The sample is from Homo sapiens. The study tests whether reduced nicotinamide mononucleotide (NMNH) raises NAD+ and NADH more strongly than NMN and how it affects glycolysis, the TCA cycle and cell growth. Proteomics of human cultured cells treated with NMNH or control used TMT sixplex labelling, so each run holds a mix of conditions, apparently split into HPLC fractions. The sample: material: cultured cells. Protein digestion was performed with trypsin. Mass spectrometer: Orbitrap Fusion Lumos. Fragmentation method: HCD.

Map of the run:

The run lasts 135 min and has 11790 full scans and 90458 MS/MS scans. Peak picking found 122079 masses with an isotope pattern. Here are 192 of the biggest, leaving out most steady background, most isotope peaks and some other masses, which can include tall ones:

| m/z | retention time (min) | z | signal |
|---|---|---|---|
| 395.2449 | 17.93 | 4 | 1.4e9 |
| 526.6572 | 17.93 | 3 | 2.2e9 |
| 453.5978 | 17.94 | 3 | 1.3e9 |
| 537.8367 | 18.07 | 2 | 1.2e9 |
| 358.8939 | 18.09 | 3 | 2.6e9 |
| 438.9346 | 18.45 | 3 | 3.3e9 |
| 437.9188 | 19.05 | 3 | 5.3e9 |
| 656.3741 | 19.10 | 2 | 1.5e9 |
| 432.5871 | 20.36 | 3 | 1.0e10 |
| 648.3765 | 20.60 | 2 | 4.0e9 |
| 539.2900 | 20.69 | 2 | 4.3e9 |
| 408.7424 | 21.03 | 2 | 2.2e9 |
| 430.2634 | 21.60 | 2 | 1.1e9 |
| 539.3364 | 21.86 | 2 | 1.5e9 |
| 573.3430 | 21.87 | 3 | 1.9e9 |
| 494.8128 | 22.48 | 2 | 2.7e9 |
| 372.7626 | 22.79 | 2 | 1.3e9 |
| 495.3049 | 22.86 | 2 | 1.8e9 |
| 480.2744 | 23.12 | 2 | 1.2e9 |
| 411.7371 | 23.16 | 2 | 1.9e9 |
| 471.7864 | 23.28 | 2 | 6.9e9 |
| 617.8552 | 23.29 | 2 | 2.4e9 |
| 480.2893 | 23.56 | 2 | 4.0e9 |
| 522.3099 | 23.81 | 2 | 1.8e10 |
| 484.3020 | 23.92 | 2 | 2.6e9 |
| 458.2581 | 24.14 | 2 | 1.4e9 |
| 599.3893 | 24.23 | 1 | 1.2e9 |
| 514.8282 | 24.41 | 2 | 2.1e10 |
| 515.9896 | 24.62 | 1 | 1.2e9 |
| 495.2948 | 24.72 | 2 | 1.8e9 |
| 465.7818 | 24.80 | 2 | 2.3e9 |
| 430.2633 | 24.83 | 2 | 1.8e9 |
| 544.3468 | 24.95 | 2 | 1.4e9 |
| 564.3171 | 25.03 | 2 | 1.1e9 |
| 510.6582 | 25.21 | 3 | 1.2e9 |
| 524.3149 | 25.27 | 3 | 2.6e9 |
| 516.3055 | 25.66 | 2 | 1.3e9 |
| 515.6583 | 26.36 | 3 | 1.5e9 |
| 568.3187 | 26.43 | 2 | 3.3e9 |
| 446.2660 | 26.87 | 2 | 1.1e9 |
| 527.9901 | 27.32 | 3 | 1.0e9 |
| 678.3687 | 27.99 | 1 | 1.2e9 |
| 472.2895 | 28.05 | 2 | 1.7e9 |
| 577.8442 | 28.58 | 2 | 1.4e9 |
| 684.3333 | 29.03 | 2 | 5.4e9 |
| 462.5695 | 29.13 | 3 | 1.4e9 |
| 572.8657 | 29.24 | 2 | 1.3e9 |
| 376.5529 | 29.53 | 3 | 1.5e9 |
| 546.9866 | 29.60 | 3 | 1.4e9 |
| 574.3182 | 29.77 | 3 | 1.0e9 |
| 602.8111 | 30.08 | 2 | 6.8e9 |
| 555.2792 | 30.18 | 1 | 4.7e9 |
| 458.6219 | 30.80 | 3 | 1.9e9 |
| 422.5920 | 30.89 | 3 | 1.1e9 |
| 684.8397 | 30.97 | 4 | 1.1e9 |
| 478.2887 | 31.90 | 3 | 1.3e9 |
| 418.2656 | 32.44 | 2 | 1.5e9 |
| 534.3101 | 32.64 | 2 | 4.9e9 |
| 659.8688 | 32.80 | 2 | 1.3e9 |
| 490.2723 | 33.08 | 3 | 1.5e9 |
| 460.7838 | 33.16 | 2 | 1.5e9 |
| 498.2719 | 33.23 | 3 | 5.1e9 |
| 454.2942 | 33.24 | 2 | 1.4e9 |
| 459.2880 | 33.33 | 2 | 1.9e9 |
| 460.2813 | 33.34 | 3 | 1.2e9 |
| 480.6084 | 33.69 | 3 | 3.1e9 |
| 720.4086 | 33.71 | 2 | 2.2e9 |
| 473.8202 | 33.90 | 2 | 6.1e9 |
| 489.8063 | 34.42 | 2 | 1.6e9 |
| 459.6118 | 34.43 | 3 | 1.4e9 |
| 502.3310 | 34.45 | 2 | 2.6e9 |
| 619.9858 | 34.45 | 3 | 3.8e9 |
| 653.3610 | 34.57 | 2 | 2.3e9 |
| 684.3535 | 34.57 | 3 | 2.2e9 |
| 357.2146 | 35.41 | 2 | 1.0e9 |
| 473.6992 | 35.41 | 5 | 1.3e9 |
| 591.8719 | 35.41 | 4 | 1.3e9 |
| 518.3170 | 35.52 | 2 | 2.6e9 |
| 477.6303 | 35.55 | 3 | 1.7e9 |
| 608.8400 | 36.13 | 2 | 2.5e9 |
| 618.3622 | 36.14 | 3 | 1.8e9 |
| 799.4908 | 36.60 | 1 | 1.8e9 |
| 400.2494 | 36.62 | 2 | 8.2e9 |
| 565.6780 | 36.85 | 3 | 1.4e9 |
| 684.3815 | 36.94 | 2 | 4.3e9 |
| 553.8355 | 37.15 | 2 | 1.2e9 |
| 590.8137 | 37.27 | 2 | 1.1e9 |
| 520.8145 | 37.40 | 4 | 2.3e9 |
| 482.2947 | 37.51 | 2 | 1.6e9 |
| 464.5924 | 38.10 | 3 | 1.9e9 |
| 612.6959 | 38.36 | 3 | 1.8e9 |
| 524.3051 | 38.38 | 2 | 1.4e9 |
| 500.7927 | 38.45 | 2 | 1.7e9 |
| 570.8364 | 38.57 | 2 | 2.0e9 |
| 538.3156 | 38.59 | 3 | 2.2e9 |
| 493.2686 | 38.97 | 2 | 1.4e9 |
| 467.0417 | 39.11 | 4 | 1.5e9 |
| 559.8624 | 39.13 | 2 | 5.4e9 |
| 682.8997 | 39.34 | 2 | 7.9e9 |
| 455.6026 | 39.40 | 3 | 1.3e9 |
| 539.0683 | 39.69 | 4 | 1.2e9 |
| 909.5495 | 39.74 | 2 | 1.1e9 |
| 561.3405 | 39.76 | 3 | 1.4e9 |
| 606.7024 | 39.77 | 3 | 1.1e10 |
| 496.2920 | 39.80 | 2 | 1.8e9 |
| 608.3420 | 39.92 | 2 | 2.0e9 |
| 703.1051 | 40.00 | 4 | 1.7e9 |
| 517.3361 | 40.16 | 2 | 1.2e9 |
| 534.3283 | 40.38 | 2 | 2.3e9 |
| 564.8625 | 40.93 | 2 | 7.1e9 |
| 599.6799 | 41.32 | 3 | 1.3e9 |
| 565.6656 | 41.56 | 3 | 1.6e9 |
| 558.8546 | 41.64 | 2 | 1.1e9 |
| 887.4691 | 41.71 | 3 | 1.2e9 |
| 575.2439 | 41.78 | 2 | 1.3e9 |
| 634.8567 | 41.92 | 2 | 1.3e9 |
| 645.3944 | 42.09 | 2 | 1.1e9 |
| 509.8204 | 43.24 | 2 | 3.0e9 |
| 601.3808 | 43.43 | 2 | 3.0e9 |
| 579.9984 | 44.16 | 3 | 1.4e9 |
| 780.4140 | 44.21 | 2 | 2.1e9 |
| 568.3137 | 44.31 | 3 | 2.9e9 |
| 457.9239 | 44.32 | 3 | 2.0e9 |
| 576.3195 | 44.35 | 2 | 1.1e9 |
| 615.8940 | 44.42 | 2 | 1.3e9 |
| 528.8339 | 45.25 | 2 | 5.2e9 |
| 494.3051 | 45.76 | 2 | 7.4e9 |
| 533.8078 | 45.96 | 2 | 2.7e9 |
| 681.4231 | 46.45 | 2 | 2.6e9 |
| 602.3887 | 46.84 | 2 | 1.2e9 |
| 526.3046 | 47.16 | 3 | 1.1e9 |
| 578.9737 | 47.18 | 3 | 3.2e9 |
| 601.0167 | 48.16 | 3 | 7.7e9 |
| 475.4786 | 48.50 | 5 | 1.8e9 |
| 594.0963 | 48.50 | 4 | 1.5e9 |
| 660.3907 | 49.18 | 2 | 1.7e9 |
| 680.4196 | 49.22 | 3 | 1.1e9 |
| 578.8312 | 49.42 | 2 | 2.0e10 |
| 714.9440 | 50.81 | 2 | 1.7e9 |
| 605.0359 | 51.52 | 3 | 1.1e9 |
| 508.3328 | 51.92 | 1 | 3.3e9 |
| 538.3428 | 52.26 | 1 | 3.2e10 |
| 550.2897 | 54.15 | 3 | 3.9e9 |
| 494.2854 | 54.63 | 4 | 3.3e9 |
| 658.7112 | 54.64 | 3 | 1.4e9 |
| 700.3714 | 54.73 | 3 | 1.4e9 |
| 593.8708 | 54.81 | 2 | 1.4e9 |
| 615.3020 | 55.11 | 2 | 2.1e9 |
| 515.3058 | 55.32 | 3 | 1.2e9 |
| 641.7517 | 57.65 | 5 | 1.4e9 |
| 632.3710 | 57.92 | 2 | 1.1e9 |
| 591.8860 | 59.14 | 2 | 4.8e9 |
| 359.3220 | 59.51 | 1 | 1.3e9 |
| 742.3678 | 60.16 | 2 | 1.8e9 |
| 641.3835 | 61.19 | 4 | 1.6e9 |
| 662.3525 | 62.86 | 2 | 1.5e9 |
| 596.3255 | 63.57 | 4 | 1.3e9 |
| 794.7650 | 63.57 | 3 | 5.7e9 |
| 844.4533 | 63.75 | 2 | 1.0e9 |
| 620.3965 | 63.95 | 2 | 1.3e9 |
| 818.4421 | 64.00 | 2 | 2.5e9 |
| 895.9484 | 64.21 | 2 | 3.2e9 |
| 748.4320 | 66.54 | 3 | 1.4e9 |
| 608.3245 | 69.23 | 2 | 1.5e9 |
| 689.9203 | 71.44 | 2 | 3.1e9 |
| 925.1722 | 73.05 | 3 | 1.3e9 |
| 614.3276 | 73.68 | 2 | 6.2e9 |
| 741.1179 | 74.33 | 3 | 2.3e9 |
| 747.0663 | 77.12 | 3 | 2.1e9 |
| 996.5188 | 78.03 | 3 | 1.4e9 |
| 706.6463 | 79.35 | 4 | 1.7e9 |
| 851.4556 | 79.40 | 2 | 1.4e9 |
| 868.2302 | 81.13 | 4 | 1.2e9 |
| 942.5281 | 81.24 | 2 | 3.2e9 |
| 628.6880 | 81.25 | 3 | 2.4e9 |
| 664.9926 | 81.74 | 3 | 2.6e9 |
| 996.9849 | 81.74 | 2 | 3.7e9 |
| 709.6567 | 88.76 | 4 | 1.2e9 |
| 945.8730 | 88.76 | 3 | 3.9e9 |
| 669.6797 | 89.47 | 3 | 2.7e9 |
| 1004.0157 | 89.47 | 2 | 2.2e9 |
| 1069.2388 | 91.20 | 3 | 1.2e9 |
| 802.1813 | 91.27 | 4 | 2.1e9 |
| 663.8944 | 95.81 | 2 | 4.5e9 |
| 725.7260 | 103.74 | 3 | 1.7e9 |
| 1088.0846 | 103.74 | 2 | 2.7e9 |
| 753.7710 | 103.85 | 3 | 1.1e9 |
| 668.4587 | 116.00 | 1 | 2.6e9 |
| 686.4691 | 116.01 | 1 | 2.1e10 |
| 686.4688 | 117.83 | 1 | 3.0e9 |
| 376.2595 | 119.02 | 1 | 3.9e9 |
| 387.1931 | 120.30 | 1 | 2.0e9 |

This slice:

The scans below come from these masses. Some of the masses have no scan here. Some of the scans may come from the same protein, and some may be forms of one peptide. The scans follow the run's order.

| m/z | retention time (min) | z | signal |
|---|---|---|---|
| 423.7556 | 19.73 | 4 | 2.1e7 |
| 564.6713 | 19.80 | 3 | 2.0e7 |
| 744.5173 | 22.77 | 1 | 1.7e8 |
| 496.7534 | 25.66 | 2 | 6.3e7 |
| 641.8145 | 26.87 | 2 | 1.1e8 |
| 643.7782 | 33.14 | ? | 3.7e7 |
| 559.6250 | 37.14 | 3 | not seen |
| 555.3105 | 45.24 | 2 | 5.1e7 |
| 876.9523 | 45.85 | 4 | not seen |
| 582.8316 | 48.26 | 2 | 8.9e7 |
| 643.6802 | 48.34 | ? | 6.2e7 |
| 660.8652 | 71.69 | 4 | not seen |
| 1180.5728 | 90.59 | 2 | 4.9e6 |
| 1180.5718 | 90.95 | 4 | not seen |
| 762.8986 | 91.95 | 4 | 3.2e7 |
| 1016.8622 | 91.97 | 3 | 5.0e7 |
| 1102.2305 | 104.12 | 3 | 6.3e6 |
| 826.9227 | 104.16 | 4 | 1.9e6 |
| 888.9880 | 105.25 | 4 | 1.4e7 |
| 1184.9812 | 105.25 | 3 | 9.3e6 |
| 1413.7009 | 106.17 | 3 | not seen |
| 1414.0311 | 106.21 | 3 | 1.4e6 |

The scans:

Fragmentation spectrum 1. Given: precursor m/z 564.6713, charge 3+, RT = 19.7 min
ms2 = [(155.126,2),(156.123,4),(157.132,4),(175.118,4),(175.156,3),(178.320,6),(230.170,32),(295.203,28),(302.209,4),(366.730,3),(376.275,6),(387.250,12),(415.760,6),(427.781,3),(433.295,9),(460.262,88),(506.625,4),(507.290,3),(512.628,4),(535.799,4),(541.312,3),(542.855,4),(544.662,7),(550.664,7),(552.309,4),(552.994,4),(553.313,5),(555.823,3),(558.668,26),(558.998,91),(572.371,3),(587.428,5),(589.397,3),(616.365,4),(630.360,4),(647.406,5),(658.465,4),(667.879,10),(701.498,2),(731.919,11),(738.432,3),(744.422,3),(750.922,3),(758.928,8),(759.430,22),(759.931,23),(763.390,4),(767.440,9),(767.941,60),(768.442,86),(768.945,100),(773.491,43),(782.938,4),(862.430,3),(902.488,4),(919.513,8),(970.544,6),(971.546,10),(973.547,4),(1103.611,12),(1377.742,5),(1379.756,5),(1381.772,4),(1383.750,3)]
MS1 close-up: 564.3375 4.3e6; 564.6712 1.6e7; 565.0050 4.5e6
Ion assignments:
m/z 376.275: y(1) +K[TMT6plex]
m/z 433.295: y(2) +G
m/z 589.397: y(3) +R
m/z 295.203: y(3)^2+
m/z 919.513: y(7)
m/z 460.262: y(7)^2+
m/z 587.428: b(1) +[TMT6plex]-K[TMT6plex]
m/z 658.465: b(2) +A
m/z 773.491: b(3) +D
m/z 387.250: b(3)^2+
m/z 1103.611: b(7)
m/z 552.309: b(7)^2+
m/z 630.360: b(8)^2+ +R
m/z 572.371: y(3)-17
m/z 744.422: y(5)-17
m/z 902.488: y(7)-17
m/z 558.668: parent-18^3+
m/z 558.998: parent-17^3+
m/z 230.170: cleaved tag
Interpretation: [TMT6plex]-K[TMT6plex]ADSAGDRGK[TMT6plex]
Certainty: high
Other candidates: none found
Protein: U3 small nucleolar RNA-interacting protein 2 (RRP9, O43818)

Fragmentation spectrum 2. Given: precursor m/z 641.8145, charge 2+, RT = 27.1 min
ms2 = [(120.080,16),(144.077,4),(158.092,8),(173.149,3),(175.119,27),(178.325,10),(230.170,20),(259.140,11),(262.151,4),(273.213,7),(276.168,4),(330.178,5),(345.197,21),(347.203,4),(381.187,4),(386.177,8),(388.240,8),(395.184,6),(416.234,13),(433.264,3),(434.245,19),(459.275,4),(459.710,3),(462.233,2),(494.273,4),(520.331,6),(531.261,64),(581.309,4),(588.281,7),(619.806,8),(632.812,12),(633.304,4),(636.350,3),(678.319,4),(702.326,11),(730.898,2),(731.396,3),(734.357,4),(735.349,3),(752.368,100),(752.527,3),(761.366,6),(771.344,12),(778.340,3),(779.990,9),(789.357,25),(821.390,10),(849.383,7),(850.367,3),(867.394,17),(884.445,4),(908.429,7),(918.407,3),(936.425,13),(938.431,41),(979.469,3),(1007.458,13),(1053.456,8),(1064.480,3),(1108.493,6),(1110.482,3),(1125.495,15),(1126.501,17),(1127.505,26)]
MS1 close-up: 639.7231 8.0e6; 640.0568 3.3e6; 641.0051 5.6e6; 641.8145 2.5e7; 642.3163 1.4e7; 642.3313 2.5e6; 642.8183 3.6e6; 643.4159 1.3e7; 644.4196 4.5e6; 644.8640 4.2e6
Ion assignments:
m/z 175.119: y(1) +R
m/z 276.168: y(2) +T
m/z 347.203: y(3) +A
m/z 494.273: y(4) +F
m/z 581.309: y(5) +S
m/z 752.368: y(7) +GN
m/z 867.394: y(8) +N[Deamidated]
m/z 938.431: y(9) +A
m/z 345.197: b(1) +[TMT6plex]-D
m/z 416.234: b(2) +A
m/z 531.261: b(3) +N[Deamidated]
m/z 588.281: b(4) +G
m/z 702.326: b(5) +N
m/z 789.357: b(6) +S
m/z 936.425: b(7) +F
m/z 1007.458: b(8) +A
m/z 158.092: y(1)-17
m/z 259.140: y(2)-17
m/z 330.178: y(3)-17
m/z 678.319: y(6)-17
m/z 734.357: y(7)-18
m/z 735.349: y(7)-17
m/z 849.383: y(8)-18
m/z 850.367: y(8)-17
m/z 771.344: b(6)-18
m/z 918.407: b(7)-18
m/z 388.240: a(2)
m/z 761.366: a(6)
m/z 908.429: a(7)
m/z 979.469: a(8)
m/z 632.812: parent-18^2+
m/z 633.304: parent-17^2+
m/z 120.080: imm. F
m/z 230.170: cleaved tag
Interpretation: [TMT6plex]-DAN[Deamidated]GNSFATR
Certainty: high
Other candidates: none found
Protein: Small ribosomal subunit protein eS4, X isoform (RPS4X, P62701) (or a close relative)

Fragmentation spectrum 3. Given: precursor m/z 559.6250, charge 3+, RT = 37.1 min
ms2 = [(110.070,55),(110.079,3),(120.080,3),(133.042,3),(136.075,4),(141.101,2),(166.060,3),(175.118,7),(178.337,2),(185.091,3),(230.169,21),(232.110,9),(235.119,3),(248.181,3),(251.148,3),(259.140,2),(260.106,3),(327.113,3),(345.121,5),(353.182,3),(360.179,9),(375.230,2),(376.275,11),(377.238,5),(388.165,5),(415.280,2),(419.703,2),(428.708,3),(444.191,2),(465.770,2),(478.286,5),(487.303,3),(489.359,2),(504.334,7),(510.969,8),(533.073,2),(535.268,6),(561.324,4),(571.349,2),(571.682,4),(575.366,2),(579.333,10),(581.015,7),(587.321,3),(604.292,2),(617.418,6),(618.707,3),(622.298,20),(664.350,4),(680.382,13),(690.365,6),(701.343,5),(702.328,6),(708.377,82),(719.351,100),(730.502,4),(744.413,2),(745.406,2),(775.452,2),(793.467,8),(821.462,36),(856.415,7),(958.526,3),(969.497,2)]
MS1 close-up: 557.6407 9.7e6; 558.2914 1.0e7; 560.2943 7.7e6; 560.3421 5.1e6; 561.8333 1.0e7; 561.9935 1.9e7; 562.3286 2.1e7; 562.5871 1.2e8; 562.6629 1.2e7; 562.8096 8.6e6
Ion assignments:
m/z 175.118: y(1) +R
m/z 375.230: y(3) +VT
m/z 535.268: y(4) +C[Carbamidomethyl]
m/z 622.298: y(5) +S
m/z 719.351: y(6) +P
m/z 360.179: y(6)^2+
m/z 856.415: y(7) +H
m/z 428.708: y(7)^2+
m/z 969.497: y(8) +I
m/z 377.238: b(1) +[TMT6plex]-F
m/z 478.286: b(2) +T
m/z 579.333: b(3) +T
m/z 708.377: b(4) +E
m/z 821.462: b(5) +I
m/z 958.526: b(6) +H
m/z 259.140: y(2)-17
m/z 604.292: y(5)-18
m/z 702.328: y(6)-17
m/z 419.703: y(7)-18^2+
m/z 561.324: b(3)-18
m/z 690.365: b(4)-18
m/z 680.382: a(4)
m/z 793.467: a(5)
m/z 185.091: int. PS
m/z 232.110: int. C[Carbamidomethyl]V-28
m/z 235.119: int. HP
m/z 251.148: int. IH
m/z 260.106: int. C[Carbamidomethyl]V
m/z 327.113: int. PSC[Carbamidomethyl]-18
m/z 345.121: int. PSC[Carbamidomethyl]
m/z 444.191: int. PSC[Carbamidomethyl]V
m/z 110.070: imm. H
m/z 120.080: imm. F
m/z 133.042: imm. C(cam)
m/z 230.169: cleaved tag
Interpretation: [TMT6plex]-FTTEIHPSC[Carbamidomethyl]VTR
Certainty: high
Other candidates: none found
Protein: Ephrin type-A receptor 2 (EPHA2, P29317)

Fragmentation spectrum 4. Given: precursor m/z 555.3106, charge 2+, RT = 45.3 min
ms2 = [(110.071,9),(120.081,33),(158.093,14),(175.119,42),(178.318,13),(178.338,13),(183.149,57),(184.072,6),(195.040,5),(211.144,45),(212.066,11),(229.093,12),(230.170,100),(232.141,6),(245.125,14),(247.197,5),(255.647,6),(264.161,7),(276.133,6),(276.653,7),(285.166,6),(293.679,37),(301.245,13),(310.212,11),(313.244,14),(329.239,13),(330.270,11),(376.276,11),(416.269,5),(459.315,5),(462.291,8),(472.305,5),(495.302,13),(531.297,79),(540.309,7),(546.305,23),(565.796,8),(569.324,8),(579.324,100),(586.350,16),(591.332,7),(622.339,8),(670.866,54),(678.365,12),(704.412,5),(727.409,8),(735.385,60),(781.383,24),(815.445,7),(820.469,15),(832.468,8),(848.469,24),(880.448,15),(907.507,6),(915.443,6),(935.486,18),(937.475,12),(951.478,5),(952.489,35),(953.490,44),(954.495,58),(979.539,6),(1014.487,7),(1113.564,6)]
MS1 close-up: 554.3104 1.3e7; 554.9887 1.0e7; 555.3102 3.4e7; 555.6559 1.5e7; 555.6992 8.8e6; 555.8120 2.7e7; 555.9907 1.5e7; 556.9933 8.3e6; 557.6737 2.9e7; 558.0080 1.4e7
Ion assignments:
m/z 175.119: y(1) +R
m/z 579.324: y(5)
m/z 781.383: y(7) +SD
m/z 329.239: b(1) +[TMT6plex]-V
m/z 416.269: b(2) +S
m/z 531.297: b(3) +D
m/z 678.365: b(4) +F
m/z 735.385: b(5) +G
m/z 848.469: b(6) +L
m/z 158.093: y(1)-17
m/z 245.125: y(2)-17
m/z 301.245: a(1)
m/z 546.305: parent-18^2+
m/z 120.081: imm. F
m/z 230.170: cleaved tag
Interpretation: [TMT6plex]-VSDFGLSR
Certainty: high
Other candidates: none found
Protein: Ephrin type-A receptor 2 (EPHA2, P29317) (or a close relative)

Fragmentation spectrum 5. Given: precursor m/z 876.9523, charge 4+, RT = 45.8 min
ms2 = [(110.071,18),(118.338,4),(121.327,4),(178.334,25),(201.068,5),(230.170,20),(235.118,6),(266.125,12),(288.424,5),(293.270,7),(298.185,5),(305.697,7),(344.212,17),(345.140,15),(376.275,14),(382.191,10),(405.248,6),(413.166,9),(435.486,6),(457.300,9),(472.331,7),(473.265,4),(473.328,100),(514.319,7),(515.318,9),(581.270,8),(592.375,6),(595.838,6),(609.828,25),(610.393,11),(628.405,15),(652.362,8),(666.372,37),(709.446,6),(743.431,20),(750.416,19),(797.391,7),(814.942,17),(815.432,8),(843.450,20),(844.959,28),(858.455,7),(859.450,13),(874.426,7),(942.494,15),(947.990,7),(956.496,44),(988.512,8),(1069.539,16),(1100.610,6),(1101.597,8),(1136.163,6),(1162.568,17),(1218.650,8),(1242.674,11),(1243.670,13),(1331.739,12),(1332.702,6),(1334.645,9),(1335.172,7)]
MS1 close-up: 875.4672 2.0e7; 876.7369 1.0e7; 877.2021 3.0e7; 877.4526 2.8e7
Ion assignments:
m/z 376.275: y(1) +K[TMT6plex]
m/z 473.328: y(2) +P
m/z 610.393: y(3) +H
m/z 305.697: y(3)^2+
m/z 709.446: y(4) +V
m/z 344.212: b(1) +[TMT6plex]-N
m/z 1218.650: b(6)
m/z 609.828: b(6)^2+
m/z 1331.739: b(7) +L
m/z 666.372: b(7)^2+
m/z 750.416: b(9)^2+ +PA
m/z 814.942: b(10)^2+ +E
m/z 843.450: b(11)^2+ +G
m/z 956.496: b(13)^2+ +PE
m/z 1069.539: b(15)^2+ +PE
m/z 1162.568: b(17)^2+ +AD
m/z 1334.645: b(20)^2+ +SQE
m/z 592.375: y(3)-18
m/z 947.990: b(13)-17^2+
m/z 235.118: int. HP
m/z 345.140: int. SQE
m/z 413.166: int. EGPE
m/z 110.071: imm. H
m/z 230.170: cleaved tag
Interpretation: [TMT6plex]-NEEQMK[TMT6plex]LPAEGPEPEADSQEQVHPK[TMT6plex]
Certainty: high
Other candidates: none found
Protein: P antigen family member 1 (PAGE1, O75459)

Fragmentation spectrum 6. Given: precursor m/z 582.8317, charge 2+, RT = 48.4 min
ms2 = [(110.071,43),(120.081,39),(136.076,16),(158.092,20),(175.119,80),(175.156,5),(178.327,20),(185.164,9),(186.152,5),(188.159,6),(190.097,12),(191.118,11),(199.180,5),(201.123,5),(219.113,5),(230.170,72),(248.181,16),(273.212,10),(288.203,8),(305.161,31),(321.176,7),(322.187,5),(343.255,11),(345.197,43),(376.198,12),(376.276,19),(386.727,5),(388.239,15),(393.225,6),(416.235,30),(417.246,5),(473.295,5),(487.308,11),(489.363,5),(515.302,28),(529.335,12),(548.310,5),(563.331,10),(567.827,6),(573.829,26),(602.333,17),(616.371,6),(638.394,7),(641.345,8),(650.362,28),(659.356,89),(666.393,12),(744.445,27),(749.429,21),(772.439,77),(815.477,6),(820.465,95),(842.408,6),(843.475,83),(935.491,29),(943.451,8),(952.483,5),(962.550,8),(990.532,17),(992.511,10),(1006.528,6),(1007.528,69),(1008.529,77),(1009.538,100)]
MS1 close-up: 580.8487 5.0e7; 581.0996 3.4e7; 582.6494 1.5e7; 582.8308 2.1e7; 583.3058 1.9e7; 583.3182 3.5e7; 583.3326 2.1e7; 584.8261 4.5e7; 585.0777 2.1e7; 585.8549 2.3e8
Ion assignments:
m/z 175.119: y(1) +R
m/z 322.187: y(2) +F
m/z 393.225: y(3) +A
m/z 563.331: y(5) +GL
m/z 650.362: y(6) +S
m/z 749.429: y(7) +V
m/z 820.465: y(8) +A
m/z 345.197: b(1) +[TMT6plex]-D
m/z 416.235: b(2) +A
m/z 515.302: b(3) +V
m/z 602.333: b(4) +S
m/z 659.356: b(5) +G
m/z 772.439: b(6) +L
m/z 843.475: b(7) +A
m/z 158.092: y(1)-17
m/z 305.161: y(2)-17
m/z 376.198: y(3)-17
m/z 641.345: b(5)-18
m/z 388.239: a(2)
m/z 487.308: a(3)
m/z 744.445: a(6)
m/z 815.477: a(7)
m/z 573.829: parent-18^2+
m/z 191.118: int. AF-28
m/z 219.113: int. AF
m/z 120.081: imm. F
m/z 230.170: cleaved tag
Interpretation: [TMT6plex]-DAVSGLAFR
Certainty: high
Other candidates: none found
Protein: U3 small nucleolar RNA-interacting protein 2 (RRP9, O43818)

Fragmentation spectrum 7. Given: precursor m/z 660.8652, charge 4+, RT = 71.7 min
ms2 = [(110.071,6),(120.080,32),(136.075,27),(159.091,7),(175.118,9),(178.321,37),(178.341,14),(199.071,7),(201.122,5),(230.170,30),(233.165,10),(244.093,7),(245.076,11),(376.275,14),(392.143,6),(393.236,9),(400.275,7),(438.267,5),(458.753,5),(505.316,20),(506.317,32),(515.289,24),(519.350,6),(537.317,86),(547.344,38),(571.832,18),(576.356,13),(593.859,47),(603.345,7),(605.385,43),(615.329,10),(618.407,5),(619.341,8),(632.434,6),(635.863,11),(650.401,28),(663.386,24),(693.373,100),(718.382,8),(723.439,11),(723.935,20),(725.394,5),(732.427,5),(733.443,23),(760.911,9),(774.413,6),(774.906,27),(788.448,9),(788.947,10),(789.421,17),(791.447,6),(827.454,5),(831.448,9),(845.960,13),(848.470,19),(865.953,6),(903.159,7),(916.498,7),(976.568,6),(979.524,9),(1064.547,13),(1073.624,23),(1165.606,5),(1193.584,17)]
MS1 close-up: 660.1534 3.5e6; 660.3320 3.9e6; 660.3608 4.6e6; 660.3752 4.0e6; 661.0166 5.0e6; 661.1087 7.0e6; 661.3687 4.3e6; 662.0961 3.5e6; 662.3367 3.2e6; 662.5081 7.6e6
Ion assignments:
m/z 175.118: y(1) +R
m/z 438.267: y(6)^2+
m/z 976.568: y(7) +T
m/z 1073.624: y(8) +P
m/z 537.317: y(8)^2+
m/z 593.859: y(9)^2+ +L
m/z 650.401: y(10)^2+ +I
m/z 723.935: y(11)^2+ +F
m/z 788.448: y(12)^2+ +E
m/z 845.960: y(13)^2+ +D
m/z 393.236: b(1) +[TMT6plex]-Y
m/z 506.317: b(2) +L
m/z 605.385: b(3) +V
m/z 733.443: b(4) +Q
m/z 848.470: b(5) +D
m/z 1064.547: b(7) +TD
m/z 1193.584: b(8) +E
m/z 831.448: b(5)-17
m/z 244.093: int. QD
m/z 245.076: int. DE
m/z 392.143: int. DEF
m/z 120.080: imm. F
m/z 136.075: imm. Y
m/z 230.170: cleaved tag
m/z 788.947: y(12)^2+ 13C
Interpretation: [TMT6plex]-YLVQDTDEFILPTGANK[TMT6plex]TR selected as M+1
Certainty: high
Other candidates: none found
Protein: Mitochondrial import inner membrane translocase subunit Tim23 (TIMM23, O14925)

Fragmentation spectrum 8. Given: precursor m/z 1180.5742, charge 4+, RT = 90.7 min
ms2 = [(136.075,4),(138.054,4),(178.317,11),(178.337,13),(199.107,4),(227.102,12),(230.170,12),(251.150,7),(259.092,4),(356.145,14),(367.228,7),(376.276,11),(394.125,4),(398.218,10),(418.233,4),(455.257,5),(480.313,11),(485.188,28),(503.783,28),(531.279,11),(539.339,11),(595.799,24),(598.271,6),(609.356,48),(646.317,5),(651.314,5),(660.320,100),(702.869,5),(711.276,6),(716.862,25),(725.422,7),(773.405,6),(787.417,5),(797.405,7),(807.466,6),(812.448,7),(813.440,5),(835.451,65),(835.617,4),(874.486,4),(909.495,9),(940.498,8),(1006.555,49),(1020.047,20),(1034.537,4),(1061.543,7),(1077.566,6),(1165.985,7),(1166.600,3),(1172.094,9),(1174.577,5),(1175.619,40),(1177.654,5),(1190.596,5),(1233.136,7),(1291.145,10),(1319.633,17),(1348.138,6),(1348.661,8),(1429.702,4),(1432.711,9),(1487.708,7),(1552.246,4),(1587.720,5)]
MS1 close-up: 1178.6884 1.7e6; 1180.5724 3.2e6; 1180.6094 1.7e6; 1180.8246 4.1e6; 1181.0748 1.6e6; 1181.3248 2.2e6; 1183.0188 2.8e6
Ion assignments:
m/z 376.276: y(1) +K[TMT6plex]
m/z 539.339: y(2) +Y
m/z 725.422: y(3) +W
m/z 812.448: y(4) +S
m/z 909.495: y(5) +P
m/z 455.257: y(5)^2+
m/z 1006.555: y(6) +P
m/z 503.783: y(6)^2+
m/z 1020.047: y(15)^2+
m/z 1077.566: y(16)^2+ +D
m/z 1175.619: y(18)^2+ +PV
m/z 1233.136: y(19)^2+ +D
m/z 1429.702: y(22)^2+ +YDD
m/z 367.228: b(1) +[TMT6plex]-H
m/z 480.313: b(2) +L
m/z 609.356: b(3) +E
m/z 835.451: b(5) +PE
m/z 418.233: b(5)^2+
m/z 1061.543: b(7) +PE
m/z 531.279: b(7)^2+
m/z 1190.596: b(8) +E
m/z 595.799: b(8)^2+
m/z 1319.633: b(9) +E
m/z 660.320: b(9)^2+
m/z 1432.711: b(10) +I
m/z 716.862: b(10)^2+
m/z 773.405: b(11)^2+ +I
m/z 398.218: y(4)-17^2+
m/z 1166.600: y(18)-18^2+
m/z 651.314: b(9)-18^2+
m/z 199.107: int. EP-28
m/z 227.102: int. EP
m/z 259.092: int. EE
m/z 356.145: int. EPE
m/z 394.125: int. DYD
m/z 485.188: int. EPEE
m/z 598.271: int. PEEEI
m/z 136.075: imm. Y
m/z 230.170: cleaved tag
Interpretation: [TMT6plex]-HLEPEPEEEIIAEDYDDDPVDYEATRLEGLPPSWYK[TMT6plex] selected as M+1
Certainty: high
Other candidates: none found
Protein: Polyglutamine-binding protein 1 (PQBP1, O60828)

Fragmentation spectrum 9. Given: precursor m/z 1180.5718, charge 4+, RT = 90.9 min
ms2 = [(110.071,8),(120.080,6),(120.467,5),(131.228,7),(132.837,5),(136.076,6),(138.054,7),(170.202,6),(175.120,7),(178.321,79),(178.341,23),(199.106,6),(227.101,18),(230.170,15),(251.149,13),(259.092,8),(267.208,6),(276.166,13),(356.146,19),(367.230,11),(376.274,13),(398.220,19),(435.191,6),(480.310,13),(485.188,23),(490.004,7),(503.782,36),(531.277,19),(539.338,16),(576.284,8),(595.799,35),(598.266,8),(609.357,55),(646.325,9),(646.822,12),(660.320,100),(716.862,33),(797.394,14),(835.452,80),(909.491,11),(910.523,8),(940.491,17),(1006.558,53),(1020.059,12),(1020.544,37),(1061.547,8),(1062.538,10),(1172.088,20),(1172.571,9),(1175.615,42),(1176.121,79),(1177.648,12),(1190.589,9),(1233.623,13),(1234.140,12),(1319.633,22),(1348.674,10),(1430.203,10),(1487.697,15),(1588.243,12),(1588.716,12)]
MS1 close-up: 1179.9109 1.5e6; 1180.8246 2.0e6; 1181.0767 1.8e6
Ion assignments:
m/z 376.274: y(1) +K[TMT6plex]
m/z 539.338: y(2) +Y
m/z 1006.558: y(6)
m/z 503.782: y(6)^2+
m/z 1175.615: y(18)^2+
m/z 367.230: b(1) +[TMT6plex]-H
m/z 480.310: b(2) +L
m/z 609.357: b(3) +E
m/z 835.452: b(5) +PE
m/z 1061.547: b(7) +PE
m/z 531.277: b(7)^2+
m/z 1190.589: b(8) +E
m/z 595.799: b(8)^2+
m/z 1319.633: b(9) +E
m/z 660.320: b(9)^2+
m/z 716.862: b(10)^2+ +I
m/z 398.220: y(4)-17^2+
m/z 1172.571: b(8)-18
m/z 199.106: int. EP-28
m/z 227.101: int. EP
m/z 259.092: int. EE
m/z 356.146: int. EPE
m/z 485.188: int. EPEE
m/z 110.071: imm. H
m/z 136.076: imm. Y
m/z 230.170: cleaved tag
m/z 1176.121: y(18)^2+ 13C
Interpretation: [TMT6plex]-HLEPEPEEEIIAEDYDDDPVDYEATRLEGLPPSWYK[TMT6plex] selected as M+1
Certainty: medium
Other candidates: none found
Protein: Polyglutamine-binding protein 1 (PQBP1, O60828), if the peptide is right

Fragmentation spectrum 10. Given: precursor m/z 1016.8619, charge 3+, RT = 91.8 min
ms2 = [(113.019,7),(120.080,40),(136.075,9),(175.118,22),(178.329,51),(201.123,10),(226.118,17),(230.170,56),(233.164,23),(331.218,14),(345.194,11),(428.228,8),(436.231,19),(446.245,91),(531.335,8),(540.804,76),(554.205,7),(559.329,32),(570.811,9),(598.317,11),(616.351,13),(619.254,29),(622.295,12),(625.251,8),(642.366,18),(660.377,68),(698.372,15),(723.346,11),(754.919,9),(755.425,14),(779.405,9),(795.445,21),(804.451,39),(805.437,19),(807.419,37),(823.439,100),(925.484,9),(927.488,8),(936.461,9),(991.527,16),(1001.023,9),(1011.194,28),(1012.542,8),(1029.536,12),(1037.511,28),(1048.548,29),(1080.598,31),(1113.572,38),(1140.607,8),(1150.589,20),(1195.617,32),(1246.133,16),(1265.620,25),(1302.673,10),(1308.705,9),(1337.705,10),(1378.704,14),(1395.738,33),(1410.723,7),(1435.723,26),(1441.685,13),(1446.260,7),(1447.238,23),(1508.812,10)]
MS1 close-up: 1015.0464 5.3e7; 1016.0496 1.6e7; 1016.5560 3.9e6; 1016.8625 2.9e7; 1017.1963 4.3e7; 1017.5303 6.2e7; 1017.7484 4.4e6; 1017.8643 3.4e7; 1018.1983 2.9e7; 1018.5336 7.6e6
Ion assignments:
m/z 175.118: y(1) +R
m/z 436.231: y(3) +NF
m/z 622.295: y(5) +GE
m/z 723.346: y(6) +T
m/z 1080.598: y(7) +K[TMT6plex]
m/z 540.804: y(7)^2+
m/z 598.317: y(8)^2+ +D
m/z 1308.705: y(9) +I
m/z 1395.738: y(10) +S
m/z 698.372: y(10)^2+
m/z 1508.812: y(11) +I
m/z 754.919: y(11)^2+
m/z 804.451: y(12)^2+ +V
m/z 927.488: y(14)^2+ +MD
m/z 1001.023: y(15)^2+ +F
m/z 1029.536: y(16)^2+ +G
m/z 1113.572: y(18)^2+ +PA
m/z 331.218: b(1) +[TMT6plex]-T
m/z 446.245: b(2) +D
m/z 559.329: b(3) +I
m/z 660.377: b(4) +T
m/z 823.439: b(5) +Y
m/z 991.527: b(7) +PA
m/z 1048.548: b(8) +G
m/z 1195.617: b(9) +F
m/z 1441.685: b(11) +MD
m/z 1378.704: y(10)-17
m/z 795.445: y(12)-18^2+
m/z 428.228: b(2)-18
m/z 642.366: b(4)-18
m/z 805.437: b(5)-18
m/z 531.335: a(3)
m/z 1011.194: parent-17^3+
m/z 201.123: int. IS
m/z 226.118: int. PAG
m/z 619.254: int. PAGFMD
m/z 120.080: imm. F
m/z 136.075: imm. Y
m/z 230.170: cleaved tag
m/z 755.425: y(11)^2+ 13C
Interpretation: [TMT6plex]-TDITYPAGFMDVISIDK[TMT6plex]TGENFR
Certainty: high
Other candidates: none found
Protein: Small ribosomal subunit protein eS4, X isoform (RPS4X, P62701)

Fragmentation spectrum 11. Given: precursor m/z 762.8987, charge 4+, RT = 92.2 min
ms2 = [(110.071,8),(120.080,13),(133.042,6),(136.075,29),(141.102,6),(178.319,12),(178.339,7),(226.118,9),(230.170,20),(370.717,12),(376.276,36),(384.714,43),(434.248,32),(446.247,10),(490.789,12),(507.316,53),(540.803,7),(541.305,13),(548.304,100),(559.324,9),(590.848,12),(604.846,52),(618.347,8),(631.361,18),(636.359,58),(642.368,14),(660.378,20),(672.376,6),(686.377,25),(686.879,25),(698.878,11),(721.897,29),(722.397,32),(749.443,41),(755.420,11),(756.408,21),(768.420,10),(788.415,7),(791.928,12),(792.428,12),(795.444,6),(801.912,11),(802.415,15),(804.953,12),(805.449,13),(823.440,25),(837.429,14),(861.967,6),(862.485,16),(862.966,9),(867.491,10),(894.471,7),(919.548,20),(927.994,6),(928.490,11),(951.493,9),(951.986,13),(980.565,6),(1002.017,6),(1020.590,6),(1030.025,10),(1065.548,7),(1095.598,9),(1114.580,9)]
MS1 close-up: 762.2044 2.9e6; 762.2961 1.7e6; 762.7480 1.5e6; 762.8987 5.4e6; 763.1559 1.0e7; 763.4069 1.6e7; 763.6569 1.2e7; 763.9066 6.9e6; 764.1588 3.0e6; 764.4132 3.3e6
Same neutral mass as scan 10, in a different charge state and at about the same time. Recurring here: that scan's b(2), b(3), b(4), b(5) and y(7)^2+.
Ion assignments:
m/z 540.803: y(7)^2+
m/z 861.967: y(13)^2+
m/z 446.247: b(2) +[TMT6plex]-TD
m/z 559.324: b(3) +I
m/z 660.378: b(4) +T
m/z 823.440: b(5) +Y
m/z 795.444: y(12)-18^2+
m/z 642.368: b(4)-18
m/z 120.080: imm. F
m/z 136.075: imm. Y
m/z 230.170: cleaved tag
Interpretation: [TMT6plex]-TDITYPAGFMDVISIDK[TMT6plex]TGENFR
Certainty: fairly high
Other candidates: none found
Protein: Small ribosomal subunit protein eS4, X isoform (RPS4X, P62701)
Probable second peptide in the scan: [TMT6plex]-AATTGHVIDIYAC[Carbamidomethyl]ALDQTGLLEMK[TMT6plex], 4+, precursor 763.16. Ions: y(1) 376.276, y(2) 507.316, b(5) 631.361, y(3) 636.359, y(4) 749.443, b(6) 768.420, b(7) 867.491, y(6) 919.548, y(7) 1020.590, b(9) 1095.598

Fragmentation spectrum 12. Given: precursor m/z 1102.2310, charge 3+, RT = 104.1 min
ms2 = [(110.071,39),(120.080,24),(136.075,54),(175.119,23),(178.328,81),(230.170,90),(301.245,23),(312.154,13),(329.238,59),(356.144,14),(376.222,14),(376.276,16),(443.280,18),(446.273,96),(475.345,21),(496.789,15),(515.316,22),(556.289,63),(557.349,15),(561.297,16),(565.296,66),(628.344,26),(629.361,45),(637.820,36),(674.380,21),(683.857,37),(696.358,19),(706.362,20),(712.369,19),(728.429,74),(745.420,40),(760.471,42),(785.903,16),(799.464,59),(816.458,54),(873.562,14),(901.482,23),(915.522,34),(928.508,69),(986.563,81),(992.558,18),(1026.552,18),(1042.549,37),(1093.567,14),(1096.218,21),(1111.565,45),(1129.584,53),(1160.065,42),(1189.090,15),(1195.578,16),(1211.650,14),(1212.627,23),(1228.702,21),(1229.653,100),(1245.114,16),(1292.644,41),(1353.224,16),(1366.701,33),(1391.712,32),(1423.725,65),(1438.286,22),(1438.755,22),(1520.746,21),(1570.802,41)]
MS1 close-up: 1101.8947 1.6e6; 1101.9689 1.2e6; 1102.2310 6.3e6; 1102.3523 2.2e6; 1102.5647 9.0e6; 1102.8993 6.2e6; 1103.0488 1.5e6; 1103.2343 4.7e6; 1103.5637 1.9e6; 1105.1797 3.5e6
Ion assignments:
m/z 175.119: y(1) +R
m/z 446.273: y(4) +ALS
m/z 561.297: y(5) +D
m/z 674.380: y(6) +L
m/z 745.420: y(7) +A
m/z 816.458: y(8) +A
m/z 915.522: y(9) +V
m/z 986.563: y(10) +A
m/z 1229.653: y(12) +QD
m/z 1366.701: y(13) +H
m/z 683.857: y(13)^2+
m/z 1423.725: y(14) +G
m/z 712.369: y(14)^2+
m/z 1570.802: y(15) +F
m/z 785.903: y(15)^2+
m/z 1189.090: y(22)^2+
m/z 329.238: b(1) +[TMT6plex]-V
m/z 515.316: b(2) +W
m/z 629.361: b(3) +N
m/z 728.429: b(4) +V
m/z 799.464: b(5) +A
m/z 928.508: b(6) +E
m/z 1042.549: b(7) +N
m/z 1129.584: b(8) +S
m/z 1292.644: b(9) +Y
m/z 1391.712: b(10) +V
m/z 1520.746: b(11) +E
m/z 1160.065: b(18)^2+
m/z 1195.578: b(19)^2+ +A
m/z 1245.114: b(20)^2+ +V
m/z 1211.650: y(12)-18
m/z 1212.627: y(12)-17
m/z 1111.565: b(8)-18
m/z 301.245: a(1)
m/z 1096.218: parent-18^3+
m/z 110.071: imm. H
m/z 120.080: imm. F
m/z 136.075: imm. Y
m/z 230.170: cleaved tag
Interpretation: [TMT6plex]-VWNVAENSYVETLFGHQDAVAALDALSR
Certainty: high
Other candidates: none found
Protein: U3 small nucleolar RNA-interacting protein 2 (RRP9, O43818)

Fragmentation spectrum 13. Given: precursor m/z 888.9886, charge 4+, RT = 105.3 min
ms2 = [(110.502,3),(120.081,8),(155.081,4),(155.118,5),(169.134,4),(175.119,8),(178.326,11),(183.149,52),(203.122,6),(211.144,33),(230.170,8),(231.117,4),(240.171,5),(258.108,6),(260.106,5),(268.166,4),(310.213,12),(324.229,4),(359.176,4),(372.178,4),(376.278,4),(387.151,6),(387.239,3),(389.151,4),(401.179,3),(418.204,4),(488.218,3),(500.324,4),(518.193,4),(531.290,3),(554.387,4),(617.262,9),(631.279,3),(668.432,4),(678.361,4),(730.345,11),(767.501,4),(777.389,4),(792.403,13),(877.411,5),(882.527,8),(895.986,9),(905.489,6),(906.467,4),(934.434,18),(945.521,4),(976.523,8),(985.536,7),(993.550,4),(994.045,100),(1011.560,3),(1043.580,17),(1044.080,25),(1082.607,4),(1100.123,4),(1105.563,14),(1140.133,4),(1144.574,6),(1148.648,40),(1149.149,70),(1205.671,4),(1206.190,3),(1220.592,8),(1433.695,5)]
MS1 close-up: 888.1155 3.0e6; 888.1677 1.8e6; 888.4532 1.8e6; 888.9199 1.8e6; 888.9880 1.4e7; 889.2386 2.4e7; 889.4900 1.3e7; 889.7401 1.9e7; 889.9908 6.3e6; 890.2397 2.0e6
Ion assignments:
m/z 175.119: y(1) +R
m/z 418.204: y(3) +NE
m/z 531.290: y(4) +I
m/z 678.361: y(5) +F
m/z 792.403: y(6) +N
m/z 905.489: y(7) +I
m/z 976.523: y(8) +A
m/z 1105.563: y(9) +E
m/z 1220.592: y(10) +D
m/z 1433.695: y(12) +NV
m/z 895.986: y(13)^2+ +K[TMT6plex]
m/z 945.521: y(14)^2+ +V
m/z 994.045: y(15)^2+ +P
m/z 1043.580: y(16)^2+ +V
m/z 1100.123: y(17)^2+ +I
m/z 1148.648: y(18)^2+ +P
m/z 231.117: b(2) +VM
m/z 359.176: b(3) +Q
m/z 488.218: b(4) +E
m/z 617.262: b(5) +E
m/z 730.345: b(6) +I
m/z 877.411: b(7) +F
m/z 934.434: b(8) +G
m/z 1144.574: b(10) +PI
m/z 401.179: y(3)-17
m/z 985.536: y(15)-17^2+
m/z 1140.133: y(18)-17^2+
m/z 203.122: a(2)
m/z 155.081: int. GP
m/z 183.149: int. PI-28
m/z 211.144: int. PI
m/z 258.108: int. QE
m/z 260.106: int. MQ
m/z 268.166: int. GPI
m/z 310.213: int. PIV
m/z 324.229: int. PIL
m/z 372.178: int. EEI
m/z 387.151: int. QEE
m/z 389.151: int. MQE
m/z 518.193: int. MQEE
m/z 554.387: int. PVK[TMT6plex]
m/z 668.432: int. PVK[TMT6plex]N
m/z 767.501: int. PVK[TMT6plex]NV
m/z 882.527: int. PVK[TMT6plex]NVD
m/z 120.081: imm. F
m/z 230.170: cleaved tag
m/z 1044.080: y(16)^2+ 13C
m/z 1149.149: y(18)^2+ 13C
Interpretation: VMQEEIFGPILPIVPVK[TMT6plex]NVDEAINFINER
Certainty: high
Other candidates: none found
Protein: Aldehyde dehydrogenase family 3 member A2 (ALDH3A2, P51648)

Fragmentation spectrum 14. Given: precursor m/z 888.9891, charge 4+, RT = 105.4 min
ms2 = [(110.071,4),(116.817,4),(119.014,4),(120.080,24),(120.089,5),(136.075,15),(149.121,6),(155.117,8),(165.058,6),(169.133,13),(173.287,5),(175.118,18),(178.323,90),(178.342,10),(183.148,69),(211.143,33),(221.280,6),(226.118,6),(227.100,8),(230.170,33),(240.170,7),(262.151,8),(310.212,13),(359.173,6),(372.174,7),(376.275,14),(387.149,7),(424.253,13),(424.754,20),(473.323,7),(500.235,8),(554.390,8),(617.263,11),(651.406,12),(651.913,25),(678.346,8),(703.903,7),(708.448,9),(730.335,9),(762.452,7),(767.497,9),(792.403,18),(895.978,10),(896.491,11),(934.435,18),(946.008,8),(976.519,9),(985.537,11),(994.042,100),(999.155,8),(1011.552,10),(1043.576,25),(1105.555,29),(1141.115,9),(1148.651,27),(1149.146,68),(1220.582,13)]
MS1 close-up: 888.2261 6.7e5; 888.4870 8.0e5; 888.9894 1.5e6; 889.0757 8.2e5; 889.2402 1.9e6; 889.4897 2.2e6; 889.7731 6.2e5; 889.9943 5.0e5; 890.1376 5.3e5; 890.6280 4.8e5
Same precursor as scan 13 and at about the same time. The peaks in common include scan 13's y(6), y(8), y(9), y(10), y(13)^2+, y(15)^2+, y(16)^2+ and y(18)^2+.
Ion assignments:
m/z 175.118: y(1) +R
m/z 678.346: y(5)
m/z 792.403: y(6) +N
m/z 976.519: y(8) +AI
m/z 1105.555: y(9) +E
m/z 1220.582: y(10) +D
m/z 895.978: y(13)^2+ +K[TMT6plex]NV
m/z 994.042: y(15)^2+ +PV
m/z 1043.576: y(16)^2+ +V
m/z 1148.651: y(18)^2+ +PI
m/z 359.173: b(3) +VMQ
m/z 617.263: b(5) +EE
m/z 730.335: b(6) +I
m/z 934.435: b(8) +FG
m/z 985.537: y(15)-17^2+
m/z 310.212: int. PIV
m/z 372.174: int. EEI
m/z 387.149: int. QEE
m/z 500.235: int. QEEI
m/z 767.497: int. PVK[TMT6plex]NV
m/z 120.080: imm. F
m/z 230.170: cleaved tag
m/z 1149.146: y(18)^2+ 13C
Interpretation: VMQEEIFGPILPIVPVK[TMT6plex]NVDEAINFINER
Certainty: high
Other candidates: none found
Protein: Aldehyde dehydrogenase family 3 member A2 (ALDH3A2, P51648)

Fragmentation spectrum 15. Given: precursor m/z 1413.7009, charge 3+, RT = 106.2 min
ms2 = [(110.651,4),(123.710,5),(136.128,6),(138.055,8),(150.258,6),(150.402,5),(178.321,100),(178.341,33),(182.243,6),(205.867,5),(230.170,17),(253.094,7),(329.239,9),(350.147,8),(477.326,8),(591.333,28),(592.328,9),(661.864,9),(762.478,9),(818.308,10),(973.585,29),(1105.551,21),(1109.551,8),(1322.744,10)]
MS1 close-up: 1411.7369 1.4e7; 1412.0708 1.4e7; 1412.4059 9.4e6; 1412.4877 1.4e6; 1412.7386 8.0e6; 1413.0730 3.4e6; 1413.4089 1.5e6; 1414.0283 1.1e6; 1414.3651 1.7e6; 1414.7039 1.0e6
Ion assignments:
m/z 477.326: y(2) +TK[TMT6plex]
m/z 973.585: y(7)
m/z 661.864: y(10)^2+ +PHD
m/z 329.239: b(1) +[TMT6plex]-V
m/z 591.333: b(3) +FD
m/z 1105.551: b(8)
m/z 350.147: int. PHD
m/z 230.170: cleaved tag
Interpretation: [TMT6plex]-VFDPSC[Carbamidomethyl]GLPYYWNADTDLVSWLSPHDPNSVVTK[TMT6plex] selected as M+1
Certainty: low
Other candidates: none found
Protein: Polyglutamine-binding protein 1 (PQBP1, O60828), if the peptide is right

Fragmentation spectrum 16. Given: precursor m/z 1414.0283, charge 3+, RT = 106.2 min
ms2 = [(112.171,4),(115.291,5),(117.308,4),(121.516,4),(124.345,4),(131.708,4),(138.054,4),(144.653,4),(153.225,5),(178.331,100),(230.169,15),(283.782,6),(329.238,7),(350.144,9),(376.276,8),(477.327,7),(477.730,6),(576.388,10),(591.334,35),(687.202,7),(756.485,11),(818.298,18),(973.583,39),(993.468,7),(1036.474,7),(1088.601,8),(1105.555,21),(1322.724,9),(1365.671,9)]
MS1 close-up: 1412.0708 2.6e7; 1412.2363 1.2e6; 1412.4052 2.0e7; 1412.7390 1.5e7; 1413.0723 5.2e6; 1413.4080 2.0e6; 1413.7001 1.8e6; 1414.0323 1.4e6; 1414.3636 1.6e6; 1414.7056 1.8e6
Ion assignments:
m/z 376.276: y(1) +K[TMT6plex]
m/z 477.327: y(2) +T
m/z 576.388: y(3) +V
m/z 973.583: y(7)
m/z 1322.724: y(10) +PHD
m/z 329.238: b(1) +[TMT6plex]-V
m/z 591.334: b(3) +FD
m/z 1105.555: b(8)
m/z 1365.671: b(10) +PY
m/z 350.144: int. PHD
m/z 230.169: cleaved tag
Interpretation: [TMT6plex]-VFDPSC[Carbamidomethyl]GLPYYWN[Deamidated]ADTDLVSWLSPHDPNSVVTK[TMT6plex] selected as M+1
Certainty: fairly high
Other candidates: none found
Protein: Polyglutamine-binding protein 1 (PQBP1, O60828)

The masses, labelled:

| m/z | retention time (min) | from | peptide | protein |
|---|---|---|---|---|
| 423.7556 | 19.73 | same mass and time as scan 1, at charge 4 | [TMT6plex]-K[TMT6plex]ADSAGDRGK[TMT6plex] | RRP9 |
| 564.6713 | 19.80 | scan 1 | [TMT6plex]-K[TMT6plex]ADSAGDRGK[TMT6plex] | RRP9 |
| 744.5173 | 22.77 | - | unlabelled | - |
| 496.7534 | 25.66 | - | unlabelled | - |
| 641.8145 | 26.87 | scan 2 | [TMT6plex]-DAN[Deamidated]GNSFATR | RPS4X (or a close relative) |
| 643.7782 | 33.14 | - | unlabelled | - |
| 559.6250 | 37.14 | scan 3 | [TMT6plex]-FTTEIHPSC[Carbamidomethyl]VTR | EPHA2 |
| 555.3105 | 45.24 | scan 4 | [TMT6plex]-VSDFGLSR | EPHA2 (or a close relative) |
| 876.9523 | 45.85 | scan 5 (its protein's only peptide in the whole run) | [TMT6plex]-NEEQMK[TMT6plex]LPAEGPEPEADSQEQVHPK[TMT6plex] | PAGE1 (rests on one peptide) |
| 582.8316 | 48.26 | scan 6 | [TMT6plex]-DAVSGLAFR | RRP9 |
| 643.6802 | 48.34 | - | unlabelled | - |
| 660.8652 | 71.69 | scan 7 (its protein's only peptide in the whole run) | [TMT6plex]-YLVQDTDEFILPTGANK[TMT6plex]TR selected as M+1 | TIMM23 (rests on one peptide) |
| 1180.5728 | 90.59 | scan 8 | [TMT6plex]-HLEPEPEEEIIAEDYDDDPVDYEATRLEGLPPSWYK[TMT6plex] selected as M+1 | PQBP1 |
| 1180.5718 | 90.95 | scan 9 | [TMT6plex]-HLEPEPEEEIIAEDYDDDPVDYEATRLEGLPPSWYK[TMT6plex] selected as M+1 (uncertain) | PQBP1, if the peptide is right |
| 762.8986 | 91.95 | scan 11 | [TMT6plex]-TDITYPAGFMDVISIDK[TMT6plex]TGENFR | RPS4X |
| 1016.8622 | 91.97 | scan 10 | [TMT6plex]-TDITYPAGFMDVISIDK[TMT6plex]TGENFR | RPS4X |
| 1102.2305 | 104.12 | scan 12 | [TMT6plex]-VWNVAENSYVETLFGHQDAVAALDALSR | RRP9 |
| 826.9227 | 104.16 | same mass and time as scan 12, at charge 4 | [TMT6plex]-VWNVAENSYVETLFGHQDAVAALDALSR | RRP9 |
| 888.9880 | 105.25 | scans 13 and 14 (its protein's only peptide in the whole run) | VMQEEIFGPILPIVPVK[TMT6plex]NVDEAINFINER | ALDH3A2 (rests on one peptide) |
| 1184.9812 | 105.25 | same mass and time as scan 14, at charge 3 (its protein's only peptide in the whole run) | VMQEEIFGPILPIVPVK[TMT6plex]NVDEAINFINER | ALDH3A2 (rests on one peptide) |
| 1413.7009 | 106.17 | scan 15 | [TMT6plex]-VFDPSC[Carbamidomethyl]GLPYYWNADTDLVSWLSPHDPNSVVTK[TMT6plex] selected as M+1 (uncertain) | PQBP1, if the peptide is right |
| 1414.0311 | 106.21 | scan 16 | [TMT6plex]-VFDPSC[Carbamidomethyl]GLPYYWN[Deamidated]ADTDLVSWLSPHDPNSVVTK[TMT6plex] selected as M+1 | PQBP1 |

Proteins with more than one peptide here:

- Scans 1, 6 and 12: 3 peptides of U3 small nucleolar RNA-interacting protein 2 (RRP9, O43818). These scans cover residues 29-38, 242-250 and 267-294 of its 475 residues.
- Scans 2, 10 and 11: 2 peptides of Small ribosomal subunit protein eS4, X isoform (RPS4X, P62701). These scans cover residues 78-100 and 212-221 of its 263 residues. 1 of the peptides could also come from a close relative.
- Scans 3 and 4: 2 peptides of Ephrin type-A receptor 2 (EPHA2, P29317). These scans cover residues 604-615 and 755-762 of its 976 residues. 1 of the peptides could also come from a close relative.
- Scans 8 and 16: 2 peptides of Polyglutamine-binding protein 1 (PQBP1, O60828). These scans cover residues 19-87 of its 265 residues. Scans 9 and 15 may belong here too.